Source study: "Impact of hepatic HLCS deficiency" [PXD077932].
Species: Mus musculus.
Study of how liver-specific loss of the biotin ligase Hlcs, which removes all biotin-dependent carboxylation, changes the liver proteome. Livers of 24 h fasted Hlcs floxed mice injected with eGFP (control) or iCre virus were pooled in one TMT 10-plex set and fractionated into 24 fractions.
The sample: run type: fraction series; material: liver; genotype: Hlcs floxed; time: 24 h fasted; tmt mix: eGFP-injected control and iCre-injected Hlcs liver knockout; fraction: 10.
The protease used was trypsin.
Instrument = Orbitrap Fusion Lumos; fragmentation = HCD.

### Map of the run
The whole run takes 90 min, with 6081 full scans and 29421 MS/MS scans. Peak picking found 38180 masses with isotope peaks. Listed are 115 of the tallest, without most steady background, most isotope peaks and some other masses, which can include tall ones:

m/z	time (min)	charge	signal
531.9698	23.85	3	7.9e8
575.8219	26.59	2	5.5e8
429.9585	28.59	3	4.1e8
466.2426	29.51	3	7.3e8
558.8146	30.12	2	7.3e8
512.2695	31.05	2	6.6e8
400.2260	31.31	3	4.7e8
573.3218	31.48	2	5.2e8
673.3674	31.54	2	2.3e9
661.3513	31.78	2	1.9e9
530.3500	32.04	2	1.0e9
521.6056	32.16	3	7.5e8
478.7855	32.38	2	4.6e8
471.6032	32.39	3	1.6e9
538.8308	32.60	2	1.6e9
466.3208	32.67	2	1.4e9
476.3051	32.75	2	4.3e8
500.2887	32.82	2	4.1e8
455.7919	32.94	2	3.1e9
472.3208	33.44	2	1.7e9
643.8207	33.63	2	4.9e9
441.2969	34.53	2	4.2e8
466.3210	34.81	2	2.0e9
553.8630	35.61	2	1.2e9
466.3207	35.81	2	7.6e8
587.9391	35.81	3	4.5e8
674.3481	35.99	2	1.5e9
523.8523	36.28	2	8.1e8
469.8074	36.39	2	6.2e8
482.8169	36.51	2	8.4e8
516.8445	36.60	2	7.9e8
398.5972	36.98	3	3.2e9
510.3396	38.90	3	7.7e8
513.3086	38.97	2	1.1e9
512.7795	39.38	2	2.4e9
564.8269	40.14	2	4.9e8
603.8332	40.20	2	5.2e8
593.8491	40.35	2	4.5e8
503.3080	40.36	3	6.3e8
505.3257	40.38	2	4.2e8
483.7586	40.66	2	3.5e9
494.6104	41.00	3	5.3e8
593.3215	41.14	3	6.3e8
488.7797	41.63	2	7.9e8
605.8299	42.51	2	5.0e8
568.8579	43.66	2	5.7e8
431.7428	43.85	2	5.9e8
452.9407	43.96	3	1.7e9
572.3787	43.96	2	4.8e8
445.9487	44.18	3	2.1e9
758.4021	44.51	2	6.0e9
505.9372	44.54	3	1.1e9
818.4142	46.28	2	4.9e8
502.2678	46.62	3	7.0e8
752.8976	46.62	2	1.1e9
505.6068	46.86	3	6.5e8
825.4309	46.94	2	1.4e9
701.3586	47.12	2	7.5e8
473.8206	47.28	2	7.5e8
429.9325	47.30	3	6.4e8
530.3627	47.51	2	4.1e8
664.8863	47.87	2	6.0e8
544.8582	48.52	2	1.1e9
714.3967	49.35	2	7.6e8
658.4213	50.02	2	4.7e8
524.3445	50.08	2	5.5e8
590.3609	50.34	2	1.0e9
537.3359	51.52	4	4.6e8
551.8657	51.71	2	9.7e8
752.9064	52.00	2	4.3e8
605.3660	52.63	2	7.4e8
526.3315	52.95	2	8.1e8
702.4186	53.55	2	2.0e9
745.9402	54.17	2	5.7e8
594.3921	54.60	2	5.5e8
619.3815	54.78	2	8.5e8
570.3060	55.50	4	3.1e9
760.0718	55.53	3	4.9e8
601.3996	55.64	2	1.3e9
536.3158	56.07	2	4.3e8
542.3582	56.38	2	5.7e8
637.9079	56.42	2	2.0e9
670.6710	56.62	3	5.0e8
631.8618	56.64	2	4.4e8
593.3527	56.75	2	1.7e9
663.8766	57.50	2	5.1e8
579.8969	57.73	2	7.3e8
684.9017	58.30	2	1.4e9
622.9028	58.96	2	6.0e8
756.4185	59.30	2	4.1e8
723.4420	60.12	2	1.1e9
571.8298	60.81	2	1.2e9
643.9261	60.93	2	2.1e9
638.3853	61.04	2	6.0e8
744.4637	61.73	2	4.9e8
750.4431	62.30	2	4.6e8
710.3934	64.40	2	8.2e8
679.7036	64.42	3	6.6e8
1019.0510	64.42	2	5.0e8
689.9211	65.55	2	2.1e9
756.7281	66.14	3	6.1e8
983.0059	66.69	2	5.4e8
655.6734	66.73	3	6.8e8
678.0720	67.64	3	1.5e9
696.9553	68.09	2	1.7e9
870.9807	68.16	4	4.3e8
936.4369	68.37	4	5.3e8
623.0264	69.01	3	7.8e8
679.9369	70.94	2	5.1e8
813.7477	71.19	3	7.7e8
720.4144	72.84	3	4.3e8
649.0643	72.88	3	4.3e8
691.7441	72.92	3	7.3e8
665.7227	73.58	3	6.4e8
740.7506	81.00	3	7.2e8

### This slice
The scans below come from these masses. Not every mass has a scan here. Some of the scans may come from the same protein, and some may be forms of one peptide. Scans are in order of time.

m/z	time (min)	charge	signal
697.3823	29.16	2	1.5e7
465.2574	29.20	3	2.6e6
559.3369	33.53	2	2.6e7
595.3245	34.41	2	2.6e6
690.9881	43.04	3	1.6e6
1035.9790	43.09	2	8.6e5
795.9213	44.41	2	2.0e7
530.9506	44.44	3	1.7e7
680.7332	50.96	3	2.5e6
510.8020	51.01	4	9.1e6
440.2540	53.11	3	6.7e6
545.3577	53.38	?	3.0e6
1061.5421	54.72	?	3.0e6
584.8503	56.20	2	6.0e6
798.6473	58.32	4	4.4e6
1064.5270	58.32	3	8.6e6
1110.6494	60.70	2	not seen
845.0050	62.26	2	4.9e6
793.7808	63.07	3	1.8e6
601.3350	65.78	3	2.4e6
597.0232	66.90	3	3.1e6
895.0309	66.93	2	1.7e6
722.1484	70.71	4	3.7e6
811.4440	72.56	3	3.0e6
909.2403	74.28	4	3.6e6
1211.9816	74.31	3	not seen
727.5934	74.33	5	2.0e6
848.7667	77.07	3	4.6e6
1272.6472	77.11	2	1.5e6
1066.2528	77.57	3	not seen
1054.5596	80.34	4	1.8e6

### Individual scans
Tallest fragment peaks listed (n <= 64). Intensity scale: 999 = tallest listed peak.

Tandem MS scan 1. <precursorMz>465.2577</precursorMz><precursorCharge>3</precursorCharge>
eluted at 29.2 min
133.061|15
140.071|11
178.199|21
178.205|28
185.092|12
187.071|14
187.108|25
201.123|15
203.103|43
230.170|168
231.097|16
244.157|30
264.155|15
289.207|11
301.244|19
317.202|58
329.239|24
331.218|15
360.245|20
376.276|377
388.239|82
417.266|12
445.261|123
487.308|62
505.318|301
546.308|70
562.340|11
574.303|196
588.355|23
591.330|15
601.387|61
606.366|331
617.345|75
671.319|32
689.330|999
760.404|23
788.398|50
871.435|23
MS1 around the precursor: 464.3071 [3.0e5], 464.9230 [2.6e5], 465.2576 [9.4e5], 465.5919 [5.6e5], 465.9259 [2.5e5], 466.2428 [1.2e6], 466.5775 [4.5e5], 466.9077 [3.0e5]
Best match: [+229.1629]-SAGEDVTEK[+229.1629] (0.99)
Fragment annotation: b5 at 689.330, y1 at 376.276, y3 at 606.366, y2 at 505.318, b4 at 574.303, cleaved tag at 230.170, b3 at 445.261, b2 at 388.239, a4 at 546.308, y2-H2O at 487.308, b1 at 317.202, b6 at 788.398, int TE-CO at 203.103, b5-H2O at 671.319, y2-H2O++ at 244.157, b7-H2O at 871.435, a6 at 760.404, y3-H2O at 588.355, a2 at 360.245, int TE at 231.097, int VT at 201.123, int GE at 187.071, a3 at 417.266, a1 at 289.207

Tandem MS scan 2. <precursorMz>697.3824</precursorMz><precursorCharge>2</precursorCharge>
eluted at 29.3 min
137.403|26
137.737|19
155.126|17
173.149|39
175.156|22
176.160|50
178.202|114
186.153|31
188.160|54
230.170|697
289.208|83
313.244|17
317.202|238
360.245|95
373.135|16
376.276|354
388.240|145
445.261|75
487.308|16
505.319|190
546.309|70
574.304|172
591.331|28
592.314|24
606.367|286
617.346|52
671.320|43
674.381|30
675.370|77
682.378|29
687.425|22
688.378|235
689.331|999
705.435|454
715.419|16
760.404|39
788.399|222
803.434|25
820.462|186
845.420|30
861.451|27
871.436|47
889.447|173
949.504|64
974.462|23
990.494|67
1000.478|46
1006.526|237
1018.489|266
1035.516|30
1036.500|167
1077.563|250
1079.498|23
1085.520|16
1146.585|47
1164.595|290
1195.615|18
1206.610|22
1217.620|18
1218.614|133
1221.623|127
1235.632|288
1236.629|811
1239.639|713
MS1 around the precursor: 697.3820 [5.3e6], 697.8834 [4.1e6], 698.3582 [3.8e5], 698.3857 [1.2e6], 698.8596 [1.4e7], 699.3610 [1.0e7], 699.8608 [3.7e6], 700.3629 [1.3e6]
The same neutral mass as scan 1, at another charge and at about the same time. Recurring here: that scan's b2, b3, b4, b5, b6, y1, y2 and y3.
Best match: [+229.1629]-SAGEDVTEK[+229.1629] (0.99)
Fragment annotation: b5 at 689.331, cleaved tag at 230.170, y4 at 705.435, y1 at 376.276, y3 at 606.367, b8 at 1018.489, y8 at 1077.563, b1 at 317.202, y7 at 1006.526, precursor-H2O++ at 688.378, b6 at 788.399, y2 at 505.319, y5 at 820.462, b7 at 889.447, b4 at 574.304, b2 at 388.240, a2 at 360.245, a1 at 289.208, b3 at 445.261, a4 at 546.309, a8 at 990.494, y6 at 949.504, b7-H2O at 871.436, b8-H2O at 1000.478, b5-H2O at 671.320, a6 at 760.404, a7 at 861.451, y5-NH3 at 803.434, y4-H2O at 687.425, y2-H2O at 487.308, int AGED at 373.135

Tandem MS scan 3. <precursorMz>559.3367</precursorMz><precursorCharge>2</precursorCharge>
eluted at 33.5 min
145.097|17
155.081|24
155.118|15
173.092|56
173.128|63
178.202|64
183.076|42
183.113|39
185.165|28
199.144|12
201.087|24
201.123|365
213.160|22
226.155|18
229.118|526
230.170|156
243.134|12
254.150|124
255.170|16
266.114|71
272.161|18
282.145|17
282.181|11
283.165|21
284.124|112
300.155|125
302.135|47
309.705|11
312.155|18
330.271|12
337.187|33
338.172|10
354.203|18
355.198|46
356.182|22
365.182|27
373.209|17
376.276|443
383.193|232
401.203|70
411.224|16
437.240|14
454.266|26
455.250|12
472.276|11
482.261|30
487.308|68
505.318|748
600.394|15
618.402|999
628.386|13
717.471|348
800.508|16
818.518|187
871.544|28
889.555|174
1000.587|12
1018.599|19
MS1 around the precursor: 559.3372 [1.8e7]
Best match: VEATVIEK[+229.1629] (0.99)
Fragment annotation: y3 at 618.402, y2 at 505.318, b2 at 229.118, y1 at 376.276, a2 at 201.123, y4 at 717.471, b4-H2O at 383.193, y5 at 818.518, y6 at 889.555, cleaved tag at 230.170, b3 at 300.155, int EAT-H2O at 284.124, b4 at 401.203, y2-H2O at 487.308, int AT at 173.092, int EAT at 302.135, int EA-H2O at 183.076, b5-H2O at 482.261, int VI-CO at 185.165, y6-H2O at 871.544, int EA at 201.087, int AT-H2O at 155.081, int VI at 213.160, y7 at 1018.599, a3 at 272.161, int AT-CO at 145.097, a4 at 373.209, b3-H2O at 282.145, y5-H2O at 800.508, y3-H2O at 600.394, int IE at 243.134, y7-H2O at 1000.587

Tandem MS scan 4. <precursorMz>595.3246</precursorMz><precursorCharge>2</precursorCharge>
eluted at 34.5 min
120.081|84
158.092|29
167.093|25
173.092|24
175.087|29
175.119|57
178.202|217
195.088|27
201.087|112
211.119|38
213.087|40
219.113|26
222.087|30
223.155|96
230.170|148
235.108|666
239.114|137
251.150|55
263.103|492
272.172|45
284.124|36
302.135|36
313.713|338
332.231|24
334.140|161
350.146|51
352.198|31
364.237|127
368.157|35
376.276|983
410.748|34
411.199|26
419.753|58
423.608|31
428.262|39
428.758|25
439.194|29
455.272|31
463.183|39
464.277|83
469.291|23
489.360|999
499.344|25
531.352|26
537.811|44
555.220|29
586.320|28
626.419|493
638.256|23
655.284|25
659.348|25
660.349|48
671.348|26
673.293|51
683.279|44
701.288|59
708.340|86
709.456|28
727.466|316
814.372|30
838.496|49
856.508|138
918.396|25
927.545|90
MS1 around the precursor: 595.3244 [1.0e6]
Best match: DFAETHIK[+229.1629] (0.99)
Fragment annotation: y2 at 489.360, y1 at 376.276, a2 at 235.108, y3 at 626.419, b2 at 263.103, y4 at 727.466, b3 at 334.140, cleaved tag at 230.170, y5 at 856.508, int TH at 239.114, y4++ at 364.237, int AE at 201.087, int HI-CO at 223.155, y6 at 927.545, immonium F at 120.081, y6++ at 464.277, b6 at 701.288, y5-H2O++ at 419.753, int HI at 251.150, int ETH-H2O at 350.146, a6 at 673.293, y5-H2O at 838.496, y7++ at 537.811, b6-H2O at 683.279, b4 at 463.183, int TH-CO at 211.119, int AET at 302.135, int AET-H2O at 284.124, int ETH at 368.157, int THI at 352.198, y6-H2O++ at 455.272, b7 at 814.372, int AETH at 439.194, y4-H2O at 709.456, precursor-H2O++ at 586.320, int FA at 219.113, y5++ at 428.758, int AE-CO at 173.092

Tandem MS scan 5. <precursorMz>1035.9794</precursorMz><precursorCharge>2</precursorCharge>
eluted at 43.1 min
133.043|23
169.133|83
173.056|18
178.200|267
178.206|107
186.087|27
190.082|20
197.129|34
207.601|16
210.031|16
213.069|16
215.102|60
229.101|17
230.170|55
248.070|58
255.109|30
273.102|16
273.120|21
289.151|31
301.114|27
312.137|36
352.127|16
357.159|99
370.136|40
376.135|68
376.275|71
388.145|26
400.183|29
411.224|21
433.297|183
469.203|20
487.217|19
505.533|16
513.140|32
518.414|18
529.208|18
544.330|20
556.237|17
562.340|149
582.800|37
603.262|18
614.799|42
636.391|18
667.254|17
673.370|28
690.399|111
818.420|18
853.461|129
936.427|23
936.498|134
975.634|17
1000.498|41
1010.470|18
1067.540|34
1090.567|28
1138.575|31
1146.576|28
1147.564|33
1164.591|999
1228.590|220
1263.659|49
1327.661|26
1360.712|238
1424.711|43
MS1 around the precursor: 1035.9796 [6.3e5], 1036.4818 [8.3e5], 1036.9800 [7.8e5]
Best match: VDGQSC[+57.0215]PVPMM[+15.9949]YQEGK[+229.1629] (0.95); VDGQSC[+57.0215]PVPM[+15.9949]MYQEGK[+229.1629] (0.05)
The doubt is over which residue is modified.
Fragment annotation (best match): y8-CH4SO at 1164.591, y10-CH4SO at 1360.712, y8 at 1228.590, y2 at 433.297, y3 at 562.340, y6-CH4SO at 936.498, y5 at 853.461, y4 at 690.399, int C[+57.0215]PV at 357.159, y1 at 376.275, int PMM[+15.9949] at 376.135, b2 at 215.102, cleaved tag at 230.170, y9-CH4SO at 1263.659, y10 at 1424.711, y8++ at 614.799, y6 at 1000.498, y8-CH4SO++ at 582.800, y7-CH4SO at 1067.540, int GQS-H2O at 255.109, b4 at 400.183, y4-NH3 at 673.370, int DGQ at 301.114, int DGQS at 388.145, y9 at 1327.661, immonium C(cam) at 133.043, int GQS at 273.120, y3-H2O at 544.330, b5-H2O at 469.203, b5 at 487.217, int PMM[+15.9949]YQ at 667.254

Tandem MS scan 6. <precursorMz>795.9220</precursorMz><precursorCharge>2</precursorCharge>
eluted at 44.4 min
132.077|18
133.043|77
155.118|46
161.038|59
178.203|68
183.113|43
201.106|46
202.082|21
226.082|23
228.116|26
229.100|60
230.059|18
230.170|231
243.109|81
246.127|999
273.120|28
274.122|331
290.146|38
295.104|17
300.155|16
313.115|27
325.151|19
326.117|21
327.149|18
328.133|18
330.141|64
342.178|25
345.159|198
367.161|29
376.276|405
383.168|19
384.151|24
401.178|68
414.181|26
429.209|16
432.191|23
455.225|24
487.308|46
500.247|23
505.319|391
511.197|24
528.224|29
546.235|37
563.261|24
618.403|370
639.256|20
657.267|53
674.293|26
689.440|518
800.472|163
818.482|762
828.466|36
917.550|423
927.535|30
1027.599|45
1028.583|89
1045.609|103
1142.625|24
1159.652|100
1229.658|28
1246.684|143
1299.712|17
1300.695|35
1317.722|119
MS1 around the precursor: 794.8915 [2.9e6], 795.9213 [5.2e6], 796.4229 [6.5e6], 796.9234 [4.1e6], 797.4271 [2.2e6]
Best match: C[+57.0215]IASNQVEALEK[+229.1629] (0.99)
Fragment annotation: a2 at 246.127, y5 at 818.482, y4 at 689.440, y6 at 917.550, y1 at 376.276, y2 at 505.319, y3 at 618.403, b2 at 274.122, cleaved tag at 230.170, b3 at 345.159, y5-H2O at 800.472, y9 at 1246.684, y10 at 1317.722, y7 at 1045.609, y8 at 1159.652, y7-NH3 at 1028.583, int NQ at 243.109, a1 at 133.043, int ASNQ at 401.178, int SNQ at 330.141, b6-NH3 at 657.267, y2-H2O at 487.308, y7-H2O at 1027.599, b5 at 546.235, y10-NH3 at 1300.695, b5-H2O at 528.224, int ASN at 273.120, y9-NH3 at 1229.658, b4-H2O at 414.181, b6 at 674.293, int NQV at 342.178, y8-NH3 at 1142.625, b4 at 432.191, int SN at 202.082, b3-H2O at 327.149, y10-H2O at 1299.712, int SNQV at 429.209, int VEA at 300.155

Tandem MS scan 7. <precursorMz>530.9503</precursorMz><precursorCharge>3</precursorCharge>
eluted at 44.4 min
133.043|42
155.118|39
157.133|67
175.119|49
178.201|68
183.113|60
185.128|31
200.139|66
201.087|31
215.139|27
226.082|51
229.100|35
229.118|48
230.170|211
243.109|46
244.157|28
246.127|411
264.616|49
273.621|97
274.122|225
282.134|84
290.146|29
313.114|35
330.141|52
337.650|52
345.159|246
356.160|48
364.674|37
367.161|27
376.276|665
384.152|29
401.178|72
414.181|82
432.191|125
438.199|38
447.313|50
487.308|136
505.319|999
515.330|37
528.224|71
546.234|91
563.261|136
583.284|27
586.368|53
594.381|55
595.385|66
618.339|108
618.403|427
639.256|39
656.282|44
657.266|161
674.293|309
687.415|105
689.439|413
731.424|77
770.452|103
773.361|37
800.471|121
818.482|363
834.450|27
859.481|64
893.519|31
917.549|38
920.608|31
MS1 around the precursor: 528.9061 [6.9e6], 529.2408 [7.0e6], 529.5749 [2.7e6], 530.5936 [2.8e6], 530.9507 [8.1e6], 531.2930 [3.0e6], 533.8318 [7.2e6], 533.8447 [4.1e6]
Same neutral mass as scan 6, in a different charge state and at about the same time. The peaks in common include scan 6's b5, b6, y1, y2, y3, y4, y5 and y6.
Best match: C[+57.0215]IASNQVEALEK[+229.1629] (0.99)
Fragment annotation: y2 at 505.319, y1 at 376.276, y3 at 618.403, y4 at 689.439, a2 at 246.127, y5 at 818.482, b6 at 674.293, b3 at 345.159, b2 at 274.122, cleaved tag at 230.170, b6-NH3 at 657.266, y2-H2O at 487.308, b4 at 432.191, y5-H2O at 800.471, b5 at 546.234, b4-H2O at 414.181, int ASNQ at 401.178, b5-H2O at 528.224, int IA-CO at 157.133, int SNQ at 330.141, int VE at 229.118, int NQ at 243.109, b6-H2O at 656.282, a1 at 133.043, y6 at 917.549, b7 at 773.361, int IA at 185.128, int EA at 201.087, y2-H2O++ at 244.157

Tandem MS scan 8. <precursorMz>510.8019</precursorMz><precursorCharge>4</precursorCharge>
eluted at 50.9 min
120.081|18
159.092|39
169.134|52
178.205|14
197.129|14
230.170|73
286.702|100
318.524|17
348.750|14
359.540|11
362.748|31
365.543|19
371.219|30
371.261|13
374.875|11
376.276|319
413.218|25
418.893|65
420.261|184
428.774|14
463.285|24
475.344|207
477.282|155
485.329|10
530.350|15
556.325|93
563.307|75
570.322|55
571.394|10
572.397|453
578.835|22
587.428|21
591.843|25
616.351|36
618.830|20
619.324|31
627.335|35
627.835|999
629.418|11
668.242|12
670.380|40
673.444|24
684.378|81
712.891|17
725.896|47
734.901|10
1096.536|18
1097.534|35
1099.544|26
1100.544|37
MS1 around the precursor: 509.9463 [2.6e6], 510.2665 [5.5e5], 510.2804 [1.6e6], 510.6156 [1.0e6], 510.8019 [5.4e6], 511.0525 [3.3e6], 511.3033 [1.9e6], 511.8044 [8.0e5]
Best match: [+229.1629]-K[+229.1629]HDNWDLTPVK[+229.1629] (0.99)
Fragment annotation: b6++ at 627.835, y3 at 572.397, y1 at 376.276, y2 at 475.344, b3++ at 420.261, b4++ at 477.282, y3++ at 286.702, b7++ at 684.378, cleaved tag at 230.170, b6+++ at 418.893, b5++ at 570.322, int PV-CO at 169.134, b8-H2O++ at 725.896, immonium W at 159.092, b6-NH3++ at 619.324, b2++ at 362.748, y4 at 673.444, b1 at 587.428, b6-H2O++ at 618.830, b4+++ at 318.524, int PV at 197.129, b8++ at 734.901

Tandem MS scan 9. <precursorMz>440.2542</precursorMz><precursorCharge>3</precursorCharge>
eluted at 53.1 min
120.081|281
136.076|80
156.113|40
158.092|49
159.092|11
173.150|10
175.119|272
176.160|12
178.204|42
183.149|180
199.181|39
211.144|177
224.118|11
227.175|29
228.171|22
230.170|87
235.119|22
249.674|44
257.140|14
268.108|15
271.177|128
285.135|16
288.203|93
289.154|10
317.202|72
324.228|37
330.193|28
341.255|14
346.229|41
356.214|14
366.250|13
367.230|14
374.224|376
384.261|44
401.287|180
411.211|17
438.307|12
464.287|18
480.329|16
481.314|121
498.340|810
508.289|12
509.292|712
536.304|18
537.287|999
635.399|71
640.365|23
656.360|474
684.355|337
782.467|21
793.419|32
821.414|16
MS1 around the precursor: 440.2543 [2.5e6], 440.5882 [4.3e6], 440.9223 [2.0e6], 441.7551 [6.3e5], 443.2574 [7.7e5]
Best match: [+229.1629]-SGYFHPLLR (0.99)
Fragment annotation: b3 at 537.287, y4 at 498.340, a3 at 509.292, a4 at 656.360, b2 at 374.224, b4 at 684.355, immonium F at 120.081, y1 at 175.119, y3 at 401.287, int PL-CO at 183.149, int PL at 211.144, y2-NH3 at 271.177, y4-NH3 at 481.314, y2 at 288.203, cleaved tag at 230.170, immonium Y at 136.076, b1 at 317.202, y5 at 635.399, y1-NH3 at 158.092, y4++ at 249.674, y3-NH3 at 384.261, a2 at 346.229, int LL-CO at 199.181, int PLL at 324.228, a5 at 793.419, int LL at 227.175, int HP at 235.119, y6 at 782.467, b5++ at 411.211, b5 at 821.414, int FH at 285.135, y4-H2O at 480.329, b2-H2O at 356.214, int FH-CO at 257.140

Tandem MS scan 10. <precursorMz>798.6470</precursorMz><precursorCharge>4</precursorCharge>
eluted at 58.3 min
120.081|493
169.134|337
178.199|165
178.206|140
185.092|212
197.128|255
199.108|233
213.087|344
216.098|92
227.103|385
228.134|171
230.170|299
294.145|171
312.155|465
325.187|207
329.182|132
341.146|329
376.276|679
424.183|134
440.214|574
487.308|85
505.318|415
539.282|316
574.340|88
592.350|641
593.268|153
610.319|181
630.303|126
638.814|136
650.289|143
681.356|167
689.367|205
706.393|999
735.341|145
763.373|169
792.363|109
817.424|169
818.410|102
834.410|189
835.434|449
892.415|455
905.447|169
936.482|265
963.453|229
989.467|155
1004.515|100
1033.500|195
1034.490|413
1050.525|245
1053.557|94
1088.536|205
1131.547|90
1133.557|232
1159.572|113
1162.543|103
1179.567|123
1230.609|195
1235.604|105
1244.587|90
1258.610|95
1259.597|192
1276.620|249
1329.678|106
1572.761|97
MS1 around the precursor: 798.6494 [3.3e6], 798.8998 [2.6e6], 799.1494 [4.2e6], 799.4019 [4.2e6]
Best match: DPVQVAAPSDHGVGIEPVFPENTENSEK[+229.1629] (0.99)
Fragment annotation: y4 at 706.393, y1 at 376.276, y3 at 592.350, b4 at 440.214, immonium F at 120.081, b3 at 312.155, y5 at 835.434, y2 at 505.318, int EP at 227.103, b2 at 213.087, int PV-CO at 169.134, int PEN at 341.146, b5 at 539.282, cleaved tag at 230.170, y6 at 936.482, int PV at 197.128, y9 at 1276.620, y7 at 1050.525, int EP-CO at 199.108, a2 at 185.092, int PVQ at 325.187, y4-NH3 at 689.367, y7-NH3 at 1033.500, y9-NH3 at 1259.597, b6 at 610.319, int VQ at 228.134, b3-H2O at 294.145, y5-H2O at 817.424, b7 at 681.356, int PSDHGV at 593.268, y9++ at 638.814, y9-NH3++ at 630.303, y8 at 1179.567, y8-NH3 at 1162.543, y5-NH3 at 818.410, b16 at 1572.761, y9-H2O at 1258.610, int NT at 216.098, y3-H2O at 574.340, y2-H2O at 487.308

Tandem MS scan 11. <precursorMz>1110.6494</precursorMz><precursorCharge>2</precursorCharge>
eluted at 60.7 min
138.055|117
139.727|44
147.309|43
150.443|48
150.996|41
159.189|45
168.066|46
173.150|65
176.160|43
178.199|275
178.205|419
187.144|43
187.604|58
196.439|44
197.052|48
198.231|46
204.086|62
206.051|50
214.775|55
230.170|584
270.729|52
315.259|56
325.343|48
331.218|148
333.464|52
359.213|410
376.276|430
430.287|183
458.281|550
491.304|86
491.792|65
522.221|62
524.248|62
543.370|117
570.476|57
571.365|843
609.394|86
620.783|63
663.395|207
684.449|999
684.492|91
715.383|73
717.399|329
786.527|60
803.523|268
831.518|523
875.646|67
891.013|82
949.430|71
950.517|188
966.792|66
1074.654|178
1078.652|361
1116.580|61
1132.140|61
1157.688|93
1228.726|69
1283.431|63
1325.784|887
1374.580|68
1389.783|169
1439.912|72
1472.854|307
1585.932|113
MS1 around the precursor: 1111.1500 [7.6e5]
Best match: [+229.1629]-EVLLFPAM[+15.9949]K[+229.1629]PEDK[+229.1629] (0.99)
Fragment annotation: b4 at 684.449, y8-CH4SO at 1325.784, b3 at 571.365, cleaved tag at 230.170, b2 at 458.281, b5 at 831.518, y1 at 376.276, b1 at 359.213, precursor-CH4SO++ at 1078.652, y4 at 717.399, y9-CH4SO at 1472.854, a5 at 803.523, a2 at 430.287, y5 at 1074.654, y8 at 1389.783, a1 at 331.218, a3 at 543.370, y10-CH4SO at 1585.932, y6-CH4SO at 1157.688, y2 at 491.304, b9-CH4SO at 1439.912, y7-CH4SO at 1228.726

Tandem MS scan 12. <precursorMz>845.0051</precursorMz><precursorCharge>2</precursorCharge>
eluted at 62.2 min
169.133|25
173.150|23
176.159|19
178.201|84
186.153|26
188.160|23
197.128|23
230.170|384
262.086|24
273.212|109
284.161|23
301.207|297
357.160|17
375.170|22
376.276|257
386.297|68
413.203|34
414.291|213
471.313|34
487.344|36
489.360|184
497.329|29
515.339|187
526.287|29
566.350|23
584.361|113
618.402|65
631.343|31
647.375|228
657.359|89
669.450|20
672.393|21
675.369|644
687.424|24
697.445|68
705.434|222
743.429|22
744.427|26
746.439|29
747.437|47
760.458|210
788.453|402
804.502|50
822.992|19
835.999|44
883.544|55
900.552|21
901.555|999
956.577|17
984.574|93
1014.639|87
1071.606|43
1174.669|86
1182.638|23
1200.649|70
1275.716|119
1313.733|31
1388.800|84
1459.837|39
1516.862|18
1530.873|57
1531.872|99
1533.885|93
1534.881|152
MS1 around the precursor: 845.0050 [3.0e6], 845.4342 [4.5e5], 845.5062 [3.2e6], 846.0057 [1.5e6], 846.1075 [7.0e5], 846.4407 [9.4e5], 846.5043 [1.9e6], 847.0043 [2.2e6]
Best match: [+229.1629]-ALTC[+57.0215]IPVSELK[+229.1629] (0.99)
Fragment annotation: y6 at 901.555, b4 at 675.369, b5 at 788.453, cleaved tag at 230.170, b1 at 301.207, y1 at 376.276, a4 at 647.375, y4 at 705.434, b2 at 414.291, a5 at 760.458, b3 at 515.339, y2 at 489.360, y9 at 1275.716, a1 at 273.212, b7 at 984.574, b4-H2O at 657.359, y7 at 1014.639, y8 at 1174.669, y10 at 1388.800, b9 at 1200.649, a2 at 386.297, y3 at 618.402, y6-H2O at 883.544, y5 at 804.502, precursor-H2O++ at 835.999, b8 at 1071.606, a3 at 487.344, int PVSE at 413.203, b10 at 1313.733, int PVSEL at 526.287, b3-H2O at 497.329, int PV-CO at 169.133, y4-H2O at 687.424, int TC[+57.0215] at 262.086, b9-H2O at 1182.638, int PVS at 284.161, int PV at 197.128, int LTC[+57.0215] at 375.170, a7 at 956.577, int LTC[+57.0215]-H2O at 357.160

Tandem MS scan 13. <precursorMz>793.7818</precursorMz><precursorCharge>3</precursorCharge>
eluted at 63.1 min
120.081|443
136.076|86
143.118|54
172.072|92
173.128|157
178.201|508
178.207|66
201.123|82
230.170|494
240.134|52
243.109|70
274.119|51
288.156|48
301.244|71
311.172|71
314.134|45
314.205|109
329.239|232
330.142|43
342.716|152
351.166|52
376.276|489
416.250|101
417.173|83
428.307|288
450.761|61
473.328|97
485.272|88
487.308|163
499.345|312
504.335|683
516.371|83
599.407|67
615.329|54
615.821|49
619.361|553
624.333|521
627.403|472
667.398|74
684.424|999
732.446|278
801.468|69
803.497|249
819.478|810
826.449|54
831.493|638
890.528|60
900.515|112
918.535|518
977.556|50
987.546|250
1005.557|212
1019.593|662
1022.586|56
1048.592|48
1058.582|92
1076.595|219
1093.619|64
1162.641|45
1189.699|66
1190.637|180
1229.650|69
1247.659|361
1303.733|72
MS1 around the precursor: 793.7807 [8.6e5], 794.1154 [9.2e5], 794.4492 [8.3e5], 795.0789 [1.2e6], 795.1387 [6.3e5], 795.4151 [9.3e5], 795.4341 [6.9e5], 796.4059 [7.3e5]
Best match: [+229.1629]-VVAQGFSSANGITVSLDQK[+229.1629] (0.99)
Fragment annotation: b5 at 684.424, y5 at 819.478, y2 at 504.335, y7 at 1019.593, b6 at 831.493, y3 at 619.361, cleaved tag at 230.170, y1 at 376.276, b4 at 627.403, immonium F at 120.081, b11 at 1247.659, b3 at 499.345, b2 at 428.307, y4 at 732.446, b8-H2O at 987.546, a6 at 803.497, b1 at 329.239, b9 at 1076.595, b8 at 1005.557, b10 at 1190.637, y2-NH3 at 487.308, int TV-CO at 173.128, b7-H2O at 900.515, int ITV at 314.205, int NG at 172.072, b9-H2O at 1058.582, int TV at 201.123, b5-NH3 at 667.398, y10 at 1303.733, a1 at 301.244, int ANG at 243.109, b11-H2O at 1229.650, y5-H2O at 801.468, a4 at 599.407, y9 at 1189.699, a8 at 977.556, int TVS at 288.156, a10 at 1162.641, int SANG at 330.142

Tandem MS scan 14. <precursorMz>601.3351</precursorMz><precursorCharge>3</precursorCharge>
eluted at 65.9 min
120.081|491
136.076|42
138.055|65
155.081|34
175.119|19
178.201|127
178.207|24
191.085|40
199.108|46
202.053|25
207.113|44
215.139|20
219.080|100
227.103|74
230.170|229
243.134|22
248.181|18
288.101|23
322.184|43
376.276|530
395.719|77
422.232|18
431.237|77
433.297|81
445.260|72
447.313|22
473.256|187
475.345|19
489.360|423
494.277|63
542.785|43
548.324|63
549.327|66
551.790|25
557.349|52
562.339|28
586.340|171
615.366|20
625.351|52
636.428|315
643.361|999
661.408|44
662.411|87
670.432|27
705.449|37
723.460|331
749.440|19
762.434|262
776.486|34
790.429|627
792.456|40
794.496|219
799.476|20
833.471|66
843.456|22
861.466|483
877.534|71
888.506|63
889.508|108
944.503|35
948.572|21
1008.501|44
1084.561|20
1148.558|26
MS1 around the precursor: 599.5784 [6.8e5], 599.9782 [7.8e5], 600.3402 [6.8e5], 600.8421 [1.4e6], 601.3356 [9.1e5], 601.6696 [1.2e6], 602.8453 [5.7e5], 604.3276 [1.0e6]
Best match: [+229.1629]-GGELGFAM[+15.9949]ASFLK[+229.1629] (0.99)
Fragment annotation: b5 at 643.361, b6 at 790.429, y1 at 376.276, immonium F at 120.081, b7 at 861.466, y2 at 489.360, y4 at 723.460, y3 at 636.428, a6 at 762.434, cleaved tag at 230.170, y5 at 794.496, b3 at 473.256, b4 at 586.340, int AM[+15.9949] at 219.080, a3 at 445.260, y6-CH4SO at 877.534, a7 at 833.471, b5-H2O at 625.351, b8 at 1008.501, int AM[+15.9949]-CO at 191.085, y4-H2O at 705.449, b8-CH4SO at 944.503, y5-H2O at 776.486, b10-H2O at 1148.558, b7-H2O at 843.456, int EL at 243.134, y7-CH4SO at 948.572, a5 at 615.366, int EL-CO at 215.139

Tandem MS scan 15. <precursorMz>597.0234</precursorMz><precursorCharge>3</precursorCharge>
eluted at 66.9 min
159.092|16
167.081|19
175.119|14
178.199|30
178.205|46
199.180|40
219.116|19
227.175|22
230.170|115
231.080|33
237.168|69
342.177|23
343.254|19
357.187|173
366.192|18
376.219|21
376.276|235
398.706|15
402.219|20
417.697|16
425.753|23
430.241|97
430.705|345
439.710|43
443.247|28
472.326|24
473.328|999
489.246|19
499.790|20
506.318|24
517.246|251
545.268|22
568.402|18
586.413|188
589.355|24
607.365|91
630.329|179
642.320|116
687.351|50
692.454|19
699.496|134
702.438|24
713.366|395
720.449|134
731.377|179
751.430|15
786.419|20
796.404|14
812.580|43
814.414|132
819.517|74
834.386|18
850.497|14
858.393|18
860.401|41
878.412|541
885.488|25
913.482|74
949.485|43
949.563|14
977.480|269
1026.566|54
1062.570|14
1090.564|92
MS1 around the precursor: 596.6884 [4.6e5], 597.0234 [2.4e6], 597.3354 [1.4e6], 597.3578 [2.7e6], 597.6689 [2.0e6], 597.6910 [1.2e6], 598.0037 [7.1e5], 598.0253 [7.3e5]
Best match: [+229.1629]-GDDITM[+15.9949]VLILPK[+229.1629] (0.99)
Fragment annotation: y2 at 473.328, b6 at 878.412, b5-H2O at 713.366, b7 at 977.480, b3 at 517.246, y1 at 376.276, y3 at 586.413, b5 at 731.377, b4 at 630.329, y4 at 699.496, b6-CH4SO at 814.414, cleaved tag at 230.170, b8 at 1090.564, b7-CH4SO at 913.482, y2++ at 237.168, b8-CH4SO at 1026.566, a7 at 949.485, y5 at 812.580, b6-H2O at 860.401, int LI-CO at 199.180, int LI at 227.175, b2 at 402.219, a3 at 489.246, y3-H2O at 568.402, a8 at 1062.570
Apparently also in the isolation window: [+229.1629]-LYTLVLTDPDAPSR, 3+, precursor 597.34. Ions: y1 at 175.119, y4 at 430.241, b2 at 506.318, y5 at 545.268, b3 at 607.365, y6 at 642.320, b4 at 720.449, b5 at 819.517, y8 at 858.393

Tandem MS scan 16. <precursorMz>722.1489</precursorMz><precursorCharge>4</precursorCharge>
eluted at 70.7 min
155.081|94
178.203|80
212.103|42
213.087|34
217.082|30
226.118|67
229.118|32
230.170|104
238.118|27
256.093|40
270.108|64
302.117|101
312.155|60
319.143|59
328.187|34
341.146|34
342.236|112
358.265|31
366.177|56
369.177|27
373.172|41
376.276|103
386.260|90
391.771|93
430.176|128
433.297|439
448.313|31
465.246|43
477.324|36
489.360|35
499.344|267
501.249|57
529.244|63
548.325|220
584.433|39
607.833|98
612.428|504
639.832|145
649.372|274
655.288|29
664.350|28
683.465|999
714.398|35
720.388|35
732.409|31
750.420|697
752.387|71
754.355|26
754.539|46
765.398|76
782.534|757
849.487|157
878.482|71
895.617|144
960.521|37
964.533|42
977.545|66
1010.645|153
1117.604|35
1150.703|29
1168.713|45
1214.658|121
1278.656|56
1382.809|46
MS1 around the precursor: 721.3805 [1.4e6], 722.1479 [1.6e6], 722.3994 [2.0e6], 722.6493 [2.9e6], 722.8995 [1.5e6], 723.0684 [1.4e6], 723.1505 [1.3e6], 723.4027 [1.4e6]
Best match: [+229.1629]-GVLIAVLDTGVDPGAPGM[+15.9949]QVTTDGK[+229.1629] (0.60); [+229.1629]-GVLIAVLDTGVDPGAP[+15.9949]GMQVTTDGK[+229.1629] (0.35)
The doubt is over which residue is modified.
Fragment annotation (best match): b5 at 683.465, b6 at 782.534, y5 at 750.420, b4 at 612.428, y2 at 433.297, y4 at 649.372, b3 at 499.344, y3 at 548.325, y6 at 849.487, b8 at 1010.645, y10++ at 639.832, b7 at 895.617, int PGM[+15.9949]Q at 430.176, y10-CH4SO at 1214.658, cleaved tag at 230.170, y1 at 376.276, int PGM[+15.9949] at 302.117, y10-CH4SO++ at 607.833, int PG at 155.081, b2 at 386.260, y13++ at 752.387, int PGA at 226.118, y7 at 977.545, int DPG at 270.108, int PGM[+15.9949]QV at 529.244, int VDP at 312.155, y10 at 1278.656, b12 at 1382.809, a6 at 754.539, b10 at 1168.713, int DTGV at 373.172, a4 at 584.433, y7-NH3 at 960.521, y13-CH4SO++ at 720.388, y9-CH4SO at 1117.604, int VLD at 328.187, int DPGA at 341.146, int DP at 213.087, int LD at 229.118, y5-H2O at 732.409, a2 at 358.265, int DT at 217.082, b10-H2O at 1150.703, int GVDP at 369.177

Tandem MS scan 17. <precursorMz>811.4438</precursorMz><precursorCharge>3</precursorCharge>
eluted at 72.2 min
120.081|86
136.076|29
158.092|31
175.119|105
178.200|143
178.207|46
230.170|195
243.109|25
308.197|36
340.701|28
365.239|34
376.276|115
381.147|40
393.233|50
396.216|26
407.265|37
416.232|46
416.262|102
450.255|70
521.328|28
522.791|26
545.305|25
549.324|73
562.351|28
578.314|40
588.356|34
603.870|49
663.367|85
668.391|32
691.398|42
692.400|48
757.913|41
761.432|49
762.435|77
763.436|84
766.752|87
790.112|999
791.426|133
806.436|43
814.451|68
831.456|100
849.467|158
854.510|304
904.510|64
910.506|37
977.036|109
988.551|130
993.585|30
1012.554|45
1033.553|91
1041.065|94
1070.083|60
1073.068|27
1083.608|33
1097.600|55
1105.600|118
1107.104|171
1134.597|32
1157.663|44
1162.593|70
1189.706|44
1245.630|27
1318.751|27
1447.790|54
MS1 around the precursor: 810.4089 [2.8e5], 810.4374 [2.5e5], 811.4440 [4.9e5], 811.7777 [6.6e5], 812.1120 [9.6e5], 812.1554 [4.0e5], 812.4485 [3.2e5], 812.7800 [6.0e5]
Best match: [+229.1629]-YGVNQLEEM[+15.9949]LRPLVEAGLR (0.99)
Fragment annotation: precursor-CH4SO+++ at 790.112, y8 at 854.510, cleaved tag at 230.170, b5 at 791.426, y1 at 175.119, y4 at 416.262, b7 at 1033.553, b4 at 663.367, b3 at 549.324, b8 at 1162.593, b2 at 450.255, b6 at 904.510, b1 at 393.233, a1 at 365.239, a8 at 1134.597, y1-NH3 at 158.092, y9-NH3 at 993.585, immonium Y at 136.076, y10++ at 562.351, a3 at 521.328, b9-CH4SO at 1245.630, b17++ at 1073.068, y5 at 545.305

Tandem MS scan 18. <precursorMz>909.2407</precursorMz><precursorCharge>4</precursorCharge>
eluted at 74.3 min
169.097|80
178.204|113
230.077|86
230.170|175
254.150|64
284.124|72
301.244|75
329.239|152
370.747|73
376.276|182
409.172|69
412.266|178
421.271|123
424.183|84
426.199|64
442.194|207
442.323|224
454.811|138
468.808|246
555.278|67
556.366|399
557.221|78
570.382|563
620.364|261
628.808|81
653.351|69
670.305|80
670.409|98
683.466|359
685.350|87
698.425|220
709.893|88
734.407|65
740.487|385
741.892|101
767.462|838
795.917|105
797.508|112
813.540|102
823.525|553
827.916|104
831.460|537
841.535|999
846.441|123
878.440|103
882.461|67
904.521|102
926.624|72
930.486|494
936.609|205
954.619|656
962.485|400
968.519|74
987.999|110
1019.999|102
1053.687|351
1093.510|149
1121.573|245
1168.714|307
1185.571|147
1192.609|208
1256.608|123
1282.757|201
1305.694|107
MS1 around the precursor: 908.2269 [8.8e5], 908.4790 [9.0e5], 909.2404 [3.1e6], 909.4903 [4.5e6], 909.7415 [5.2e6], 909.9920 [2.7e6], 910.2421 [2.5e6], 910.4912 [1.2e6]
Best match: [+229.1629]-VIQLGTLVDNLTVDPATGDILAGC[+57.0215]HPNPM[+15.9949]K[+229.1629] (0.99)
Fragment annotation: b6 at 841.535, y5-CH4SO at 767.462, b7 at 954.619, b3 at 570.382, b6-H2O at 823.525, y5 at 831.460, y16-CH4SO++ at 930.486, y16++ at 962.485, y3-CH4SO at 556.366, b5 at 740.487, b4 at 683.466, b8 at 1053.687, b9 at 1168.714, y3 at 620.364, y8-CH4SO at 1121.573, b2 at 442.323, y9-CH4SO at 1192.609, int PATGD at 442.194, b7-H2O at 936.609, b10 at 1282.757, y1 at 376.276, cleaved tag at 230.170, b1 at 329.239, y8 at 1185.571, y9 at 1256.608, y14-CH4SO++ at 846.441, y17-CH4SO++ at 987.999, y10-CH4SO at 1305.694, y13-CH4SO++ at 795.917, y13++ at 827.916, y14++ at 878.440, y17++ at 1019.999, y6-CH4SO at 904.521, a6 at 813.540, y11++ at 741.892, y4-CH4SO at 670.409, y11-CH4SO++ at 709.893, y10++ at 685.350, int DN at 230.077, y9++ at 628.808, int PA at 169.097, a1 at 301.244, y6 at 968.519, a7 at 926.624, int DPA at 284.124, y10-CH4SO++ at 653.351, int PATGDI at 555.278, y4 at 734.407

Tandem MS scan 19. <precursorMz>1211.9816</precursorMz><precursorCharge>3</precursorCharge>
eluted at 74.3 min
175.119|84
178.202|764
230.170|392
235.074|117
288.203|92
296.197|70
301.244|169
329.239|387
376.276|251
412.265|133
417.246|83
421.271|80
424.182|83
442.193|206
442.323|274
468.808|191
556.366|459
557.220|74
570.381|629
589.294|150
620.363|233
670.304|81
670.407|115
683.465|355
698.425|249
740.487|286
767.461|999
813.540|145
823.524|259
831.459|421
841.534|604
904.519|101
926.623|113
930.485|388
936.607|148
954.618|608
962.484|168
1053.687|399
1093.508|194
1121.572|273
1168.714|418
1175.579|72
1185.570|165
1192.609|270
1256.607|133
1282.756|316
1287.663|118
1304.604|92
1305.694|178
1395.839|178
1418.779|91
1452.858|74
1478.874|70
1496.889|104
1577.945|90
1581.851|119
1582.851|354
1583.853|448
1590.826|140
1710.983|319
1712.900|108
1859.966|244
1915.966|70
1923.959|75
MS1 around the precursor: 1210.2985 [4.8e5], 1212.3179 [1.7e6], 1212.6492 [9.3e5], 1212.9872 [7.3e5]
The same neutral mass as scan 18, in a different charge state and at about the same time. Recurring here: that scan's b9, b10, y1, y3, y5, y8, y9 and y16++.
Best match: [+229.1629]-VIQLGTLVDNLTVDPATGDILAGC[+57.0215]HPNPM[+15.9949]K[+229.1629] (0.99)
Fragment annotation: y5-CH4SO at 767.461, b3 at 570.381, b7 at 954.618, b6 at 841.534, y3-CH4SO at 556.366, y5 at 831.459, b9 at 1168.714, b8 at 1053.687, cleaved tag at 230.170, y16-CH4SO++ at 930.485, b1 at 329.239, b4 at 683.465, b14 at 1710.983, b10 at 1282.756, b5 at 740.487, b2 at 442.323, y8-CH4SO at 1121.572, y9-CH4SO at 1192.609, b6-H2O at 823.524, y1 at 376.276, y16-CH4SO at 1859.966, y3 at 620.363, int PATGD at 442.193, y10-CH4SO at 1305.694, b11 at 1395.839, a1 at 301.244, y16++ at 962.484, y8 at 1185.570, b7-H2O at 936.607, a6 at 813.540, y13-CH4SO at 1590.826, y9 at 1256.607, y4-CH4SO at 670.407, a7 at 926.623, b12 at 1496.889, y6-CH4SO at 904.519, y11-CH4SO at 1418.779, b13-H2O at 1577.945, y16 at 1923.959, b12-H2O at 1478.874

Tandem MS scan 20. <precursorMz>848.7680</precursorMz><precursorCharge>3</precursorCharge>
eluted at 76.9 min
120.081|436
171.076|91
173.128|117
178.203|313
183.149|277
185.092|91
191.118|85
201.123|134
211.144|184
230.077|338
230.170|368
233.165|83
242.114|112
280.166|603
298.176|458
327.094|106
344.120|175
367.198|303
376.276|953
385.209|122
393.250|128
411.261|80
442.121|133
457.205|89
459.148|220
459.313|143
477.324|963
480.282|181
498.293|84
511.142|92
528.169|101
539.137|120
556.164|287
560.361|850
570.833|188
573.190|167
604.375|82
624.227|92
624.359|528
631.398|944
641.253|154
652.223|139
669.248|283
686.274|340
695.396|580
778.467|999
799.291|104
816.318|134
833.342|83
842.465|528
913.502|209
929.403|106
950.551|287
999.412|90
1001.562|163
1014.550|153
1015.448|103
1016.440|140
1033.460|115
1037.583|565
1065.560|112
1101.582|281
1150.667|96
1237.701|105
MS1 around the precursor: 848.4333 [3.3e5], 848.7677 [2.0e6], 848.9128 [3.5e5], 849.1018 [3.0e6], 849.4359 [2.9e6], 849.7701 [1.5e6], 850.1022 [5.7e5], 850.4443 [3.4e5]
Best match: NDNDNIFLSPLSISTAFAM[+15.9949]TK[+229.1629] (0.99)
Fragment annotation: y5-CH4SO at 778.467, y2 at 477.324, y1 at 376.276, y4-CH4SO at 631.398, y3-CH4SO at 560.361, int LSP-H2O at 280.166, y4 at 695.396, y8-CH4SO at 1037.583, y3 at 624.359, y5 at 842.465, int LSP at 298.176, immonium F at 120.081, cleaved tag at 230.170, b6 at 686.274, b2 at 230.077, b5-NH3 at 556.164, y7-CH4SO at 950.551, b6-NH3 at 669.248, y8 at 1101.582, int PL-CO at 183.149, b4 at 459.148, y6 at 913.502, int PL at 211.144, b3 at 344.120, b5 at 573.190, y7 at 1014.550, y2-H2O at 459.313, b9-NH3 at 1016.440, b7-NH3 at 816.318, int LS at 201.123, b4-NH3 at 442.121, int SPLS at 385.209, int LS-CO at 173.128, b9 at 1033.460, b3-NH3 at 327.094, b8-NH3 at 929.403, y10-CH4SO at 1237.701, b9-H2O at 1015.448, y9-CH4SO at 1150.667, int SP at 185.092, int NDNI at 457.205, int PLSIS at 498.293, b7 at 833.342, int LSPL at 411.261

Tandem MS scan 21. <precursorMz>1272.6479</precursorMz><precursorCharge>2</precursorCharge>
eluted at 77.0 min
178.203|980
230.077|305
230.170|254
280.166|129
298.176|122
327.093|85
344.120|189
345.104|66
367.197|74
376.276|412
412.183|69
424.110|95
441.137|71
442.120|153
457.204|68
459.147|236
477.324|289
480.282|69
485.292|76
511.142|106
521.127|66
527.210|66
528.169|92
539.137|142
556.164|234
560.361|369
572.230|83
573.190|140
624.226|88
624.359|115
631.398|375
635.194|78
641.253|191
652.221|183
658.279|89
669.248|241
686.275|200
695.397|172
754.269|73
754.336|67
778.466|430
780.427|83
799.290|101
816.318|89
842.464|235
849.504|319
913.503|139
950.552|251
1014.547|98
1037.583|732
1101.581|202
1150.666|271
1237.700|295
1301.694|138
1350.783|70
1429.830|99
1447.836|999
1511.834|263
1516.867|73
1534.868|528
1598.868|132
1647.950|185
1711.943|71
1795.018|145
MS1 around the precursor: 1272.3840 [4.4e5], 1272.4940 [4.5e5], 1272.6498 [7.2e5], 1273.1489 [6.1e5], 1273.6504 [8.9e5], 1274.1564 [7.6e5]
The same neutral mass as scan 20, at another charge and at about the same time. Recurring here: scan 20's y1, y2, y3, y4, y5, y6, y7 and y8.
Best match: NDNDNIFLSPLSISTAFAM[+15.9949]TK[+229.1629] (0.99)
Fragment annotation: y12-CH4SO at 1447.836, y8-CH4SO at 1037.583, y13-CH4SO at 1534.868, y5-CH4SO at 778.466, y1 at 376.276, y4-CH4SO at 631.398, y3-CH4SO at 560.361, y6-CH4SO at 849.504, b2 at 230.077, y10-CH4SO at 1237.700, y2 at 477.324, y9-CH4SO at 1150.666, y12 at 1511.834, cleaved tag at 230.170, y7-CH4SO at 950.552, b6-NH3 at 669.248, b4 at 459.147, y5 at 842.464, b5-NH3 at 556.164, y8 at 1101.581, b6 at 686.275, b3 at 344.120, y14-CH4SO at 1647.950, y4 at 695.397, b4-NH3 at 442.120, y15-CH4SO at 1795.018, b5 at 573.190, y6 at 913.503, y10 at 1301.694, y13 at 1598.868, int LSP-H2O at 280.166, int LSP at 298.176, y3 at 624.359, y7 at 1014.547, a6 at 658.279, b7-NH3 at 816.318, b3-NH3 at 327.093, b4-H2O at 441.137, y14 at 1711.943, y11-CH4SO at 1350.783, int NDNI at 457.204, int DND at 345.104

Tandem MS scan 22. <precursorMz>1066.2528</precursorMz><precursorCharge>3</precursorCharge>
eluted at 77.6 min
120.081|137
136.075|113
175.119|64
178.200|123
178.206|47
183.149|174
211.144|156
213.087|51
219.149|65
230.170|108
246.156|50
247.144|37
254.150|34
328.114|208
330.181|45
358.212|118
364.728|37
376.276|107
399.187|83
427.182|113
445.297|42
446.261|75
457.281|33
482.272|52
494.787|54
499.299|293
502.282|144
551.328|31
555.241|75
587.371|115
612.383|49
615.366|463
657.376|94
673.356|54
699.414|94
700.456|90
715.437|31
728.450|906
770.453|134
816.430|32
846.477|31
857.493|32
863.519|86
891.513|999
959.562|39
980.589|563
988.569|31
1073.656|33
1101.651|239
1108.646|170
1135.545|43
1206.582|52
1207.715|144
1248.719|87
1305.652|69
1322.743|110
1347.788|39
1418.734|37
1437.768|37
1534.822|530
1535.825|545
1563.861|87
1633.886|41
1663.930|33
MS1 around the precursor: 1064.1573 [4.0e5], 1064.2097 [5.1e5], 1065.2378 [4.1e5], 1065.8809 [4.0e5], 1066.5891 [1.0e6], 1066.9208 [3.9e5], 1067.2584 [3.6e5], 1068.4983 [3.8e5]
Best match: [+229.1629]-ASNLIYPIFVTDVPDDVQPIASLPGVAR (0.99)
Fragment annotation: b6 at 891.513, b5 at 728.450, y10 at 980.589, y15 13C at 1535.825, y15 at 1534.822, b4 at 615.366, y5 at 499.299, b8 at 1101.651, int PDD at 328.114, int PI-CO at 183.149, y11 at 1108.646, int PI at 211.144, b3 at 502.282, y12 at 1207.715, immonium F at 120.081, y8 at 770.453, int PIF at 358.212, a4 at 587.371, immonium Y at 136.075, int DVPD at 427.182, y13 at 1322.743, cleaved tag at 230.170, y7 at 699.414, a5 at 700.456, b9 at 1248.719, b12 at 1563.861, a6 at 863.519, int PDDVQ at 555.241, int FV-CO at 219.149, y1 at 175.119, int PIFVTD at 673.356, y5-NH3 at 482.272, int PD at 213.087, y2 at 246.156, y6 at 612.383, y16 at 1633.886, b10 at 1347.788, y14 at 1437.768, int FV at 247.144, int PGV at 254.150, a8 at 1073.656, int PIFV at 457.281, b7 at 988.569

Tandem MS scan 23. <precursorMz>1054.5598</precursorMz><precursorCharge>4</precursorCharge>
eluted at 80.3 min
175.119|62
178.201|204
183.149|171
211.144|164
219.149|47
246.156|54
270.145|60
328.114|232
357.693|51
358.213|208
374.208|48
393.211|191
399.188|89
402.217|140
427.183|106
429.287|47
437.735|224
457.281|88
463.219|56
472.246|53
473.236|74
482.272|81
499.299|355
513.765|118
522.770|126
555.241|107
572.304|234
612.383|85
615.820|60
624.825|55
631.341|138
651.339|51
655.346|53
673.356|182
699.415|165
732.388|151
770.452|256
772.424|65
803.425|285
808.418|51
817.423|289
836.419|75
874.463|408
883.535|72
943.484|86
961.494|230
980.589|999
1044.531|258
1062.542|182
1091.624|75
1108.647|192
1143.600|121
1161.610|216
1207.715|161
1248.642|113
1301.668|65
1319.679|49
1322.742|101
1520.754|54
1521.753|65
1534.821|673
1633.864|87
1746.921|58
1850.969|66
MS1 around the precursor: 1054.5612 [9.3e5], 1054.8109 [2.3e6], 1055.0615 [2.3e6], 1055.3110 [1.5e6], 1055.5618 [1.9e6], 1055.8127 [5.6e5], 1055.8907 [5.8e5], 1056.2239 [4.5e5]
Against scan 22, this peptide measures about 1018.47 Da heavier. Shared peaks include scan 22's y6, y7, y8, y10, y11, y12, y13 and y15. Shifted by that mass: that scan's b3 to 1520.754 (b13 here), b5 to 1746.921 (b15 here).
Best match: [+229.1629]-SWQTAASTVSASNLIYPIFVTDVPDDVQPIASLPGVAR (0.99)
Fragment annotation: y10 at 980.589, y15 at 1534.821, b6 at 874.463, y5 at 499.299, b5 at 803.425, b8-H2O at 1044.531, y8 at 770.452, int PDD at 328.114, b7 at 961.494, b9 at 1161.610, int PIF at 358.213, y11 at 1108.647, int PIFVTD at 673.356, b8 at 1062.542, int PI-CO at 183.149, y7 at 699.415, int PI at 211.144, y12 at 1207.715, b4 at 732.388, b3 at 631.341, b9-H2O at 1143.600, b10 at 1248.642, int PDDVQ at 555.241, int DVPD at 427.183, y13 at 1322.742, int PIFV at 457.281, b7-H2O at 943.484, y6 at 612.383, y5-NH3 at 482.272, y11-NH3 at 1091.624, y9 at 883.535, b11-H2O at 1301.668, b13 13C at 1521.753, y1 at 175.119, b15 at 1746.921, int FVTD at 463.219, b13 at 1520.754, y2 at 246.156, b11 at 1319.679, int IYP at 374.208

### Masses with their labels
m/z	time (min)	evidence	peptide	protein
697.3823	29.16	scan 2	[+229.1629]-SAGEDVTEK[+229.1629]	Lrpprc
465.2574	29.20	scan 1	[+229.1629]-SAGEDVTEK[+229.1629]	Lrpprc
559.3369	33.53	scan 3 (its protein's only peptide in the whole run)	VEATVIEK[+229.1629]	Mrpl21 (rests on one peptide)
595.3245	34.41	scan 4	DFAETHIK[+229.1629]	Lrpprc
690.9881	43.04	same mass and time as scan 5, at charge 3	VDGQSC[+57.0215]PVPMM[+15.9949]YQEGK[+229.1629] (site uncertain)	Serpinc1
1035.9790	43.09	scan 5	VDGQSC[+57.0215]PVPMM[+15.9949]YQEGK[+229.1629] (site uncertain)	Serpinc1
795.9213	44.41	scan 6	C[+57.0215]IASNQVEALEK[+229.1629]	Lrpprc
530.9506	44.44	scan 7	C[+57.0215]IASNQVEALEK[+229.1629]	Lrpprc
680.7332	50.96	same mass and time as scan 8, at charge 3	[+229.1629]-K[+229.1629]HDNWDLTPVK[+229.1629]	Pon3
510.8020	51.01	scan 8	[+229.1629]-K[+229.1629]HDNWDLTPVK[+229.1629]	Pon3
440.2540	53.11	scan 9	[+229.1629]-SGYFHPLLR	Alad
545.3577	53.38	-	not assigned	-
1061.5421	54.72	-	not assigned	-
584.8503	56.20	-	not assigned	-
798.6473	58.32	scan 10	DPVQVAAPSDHGVGIEPVFPENTENSEK[+229.1629]	Tpp2
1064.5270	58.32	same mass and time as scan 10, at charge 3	DPVQVAAPSDHGVGIEPVFPENTENSEK[+229.1629]	Tpp2
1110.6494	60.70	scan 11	[+229.1629]-EVLLFPAM[+15.9949]K[+229.1629]PEDK[+229.1629]	Kars1
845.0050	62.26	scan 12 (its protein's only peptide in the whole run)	[+229.1629]-ALTC[+57.0215]IPVSELK[+229.1629]	Ngly1 (rests on one peptide)
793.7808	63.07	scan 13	[+229.1629]-VVAQGFSSANGITVSLDQK[+229.1629]	Pon3
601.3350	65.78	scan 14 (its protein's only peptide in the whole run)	[+229.1629]-GGELGFAM[+15.9949]ASFLK[+229.1629]	Acot3 (rests on one peptide)
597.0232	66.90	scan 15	[+229.1629]-GDDITM[+15.9949]VLILPK[+229.1629]	Serpinc1
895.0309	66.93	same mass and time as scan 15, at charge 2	[+229.1629]-GDDITM[+15.9949]VLILPK[+229.1629]	Serpinc1
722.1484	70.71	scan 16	[+229.1629]-GVLIAVLDTGVDPGAPGM[+15.9949]QVTTDGK[+229.1629] (site uncertain)	Tpp2
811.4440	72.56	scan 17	[+229.1629]-YGVNQLEEM[+15.9949]LRPLVEAGLR	Alad
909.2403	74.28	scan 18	[+229.1629]-VIQLGTLVDNLTVDPATGDILAGC[+57.0215]HPNPM[+15.9949]K[+229.1629]	Pon3
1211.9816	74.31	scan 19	[+229.1629]-VIQLGTLVDNLTVDPATGDILAGC[+57.0215]HPNPM[+15.9949]K[+229.1629]	Pon3
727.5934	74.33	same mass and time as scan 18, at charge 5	[+229.1629]-VIQLGTLVDNLTVDPATGDILAGC[+57.0215]HPNPM[+15.9949]K[+229.1629]	Pon3
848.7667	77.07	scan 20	NDNDNIFLSPLSISTAFAM[+15.9949]TK[+229.1629]	Serpinc1
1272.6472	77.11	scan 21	NDNDNIFLSPLSISTAFAM[+15.9949]TK[+229.1629]	Serpinc1
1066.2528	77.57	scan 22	[+229.1629]-ASNLIYPIFVTDVPDDVQPIASLPGVAR	Alad
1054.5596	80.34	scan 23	[+229.1629]-SWQTAASTVSASNLIYPIFVTDVPDDVQPIASLPGVAR	Alad

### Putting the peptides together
- Scans 1, 2, 4, 6 and 7: 3 peptides of Leucine-rich PPR motif-containing protein, mitochondrial (Lrpprc, Q6PB66). These scans cover residues 929-940, 1028-1036 and 1090-1097 of its 1392 residues.
- Scans 5, 15, 20 and 21: 3 peptides of Antithrombin-III (Serpinc1, P32261). These scans cover residues 104-124, 275-290 and 309-320 of its 465 residues.
- Scans 8, 13, 18 and 19: 3 peptides of Serum paraoxonase/lactonase 3 (Pon3, Q62087). These scans cover residues 214-232 and 249-289 of its 354 residues.
- Scans 9, 17, 22 and 23: 4 peptides of Delta-aminolevulinic acid dehydratase (Alad, P10518). These scans cover residues 9-74 of its 330 residues.
- Scans 10 and 16: 2 peptides of Tripeptidyl-peptidase 2 (Tpp2, Q64514). These scans cover residues 37-61 and 537-564 of its 1262 residues.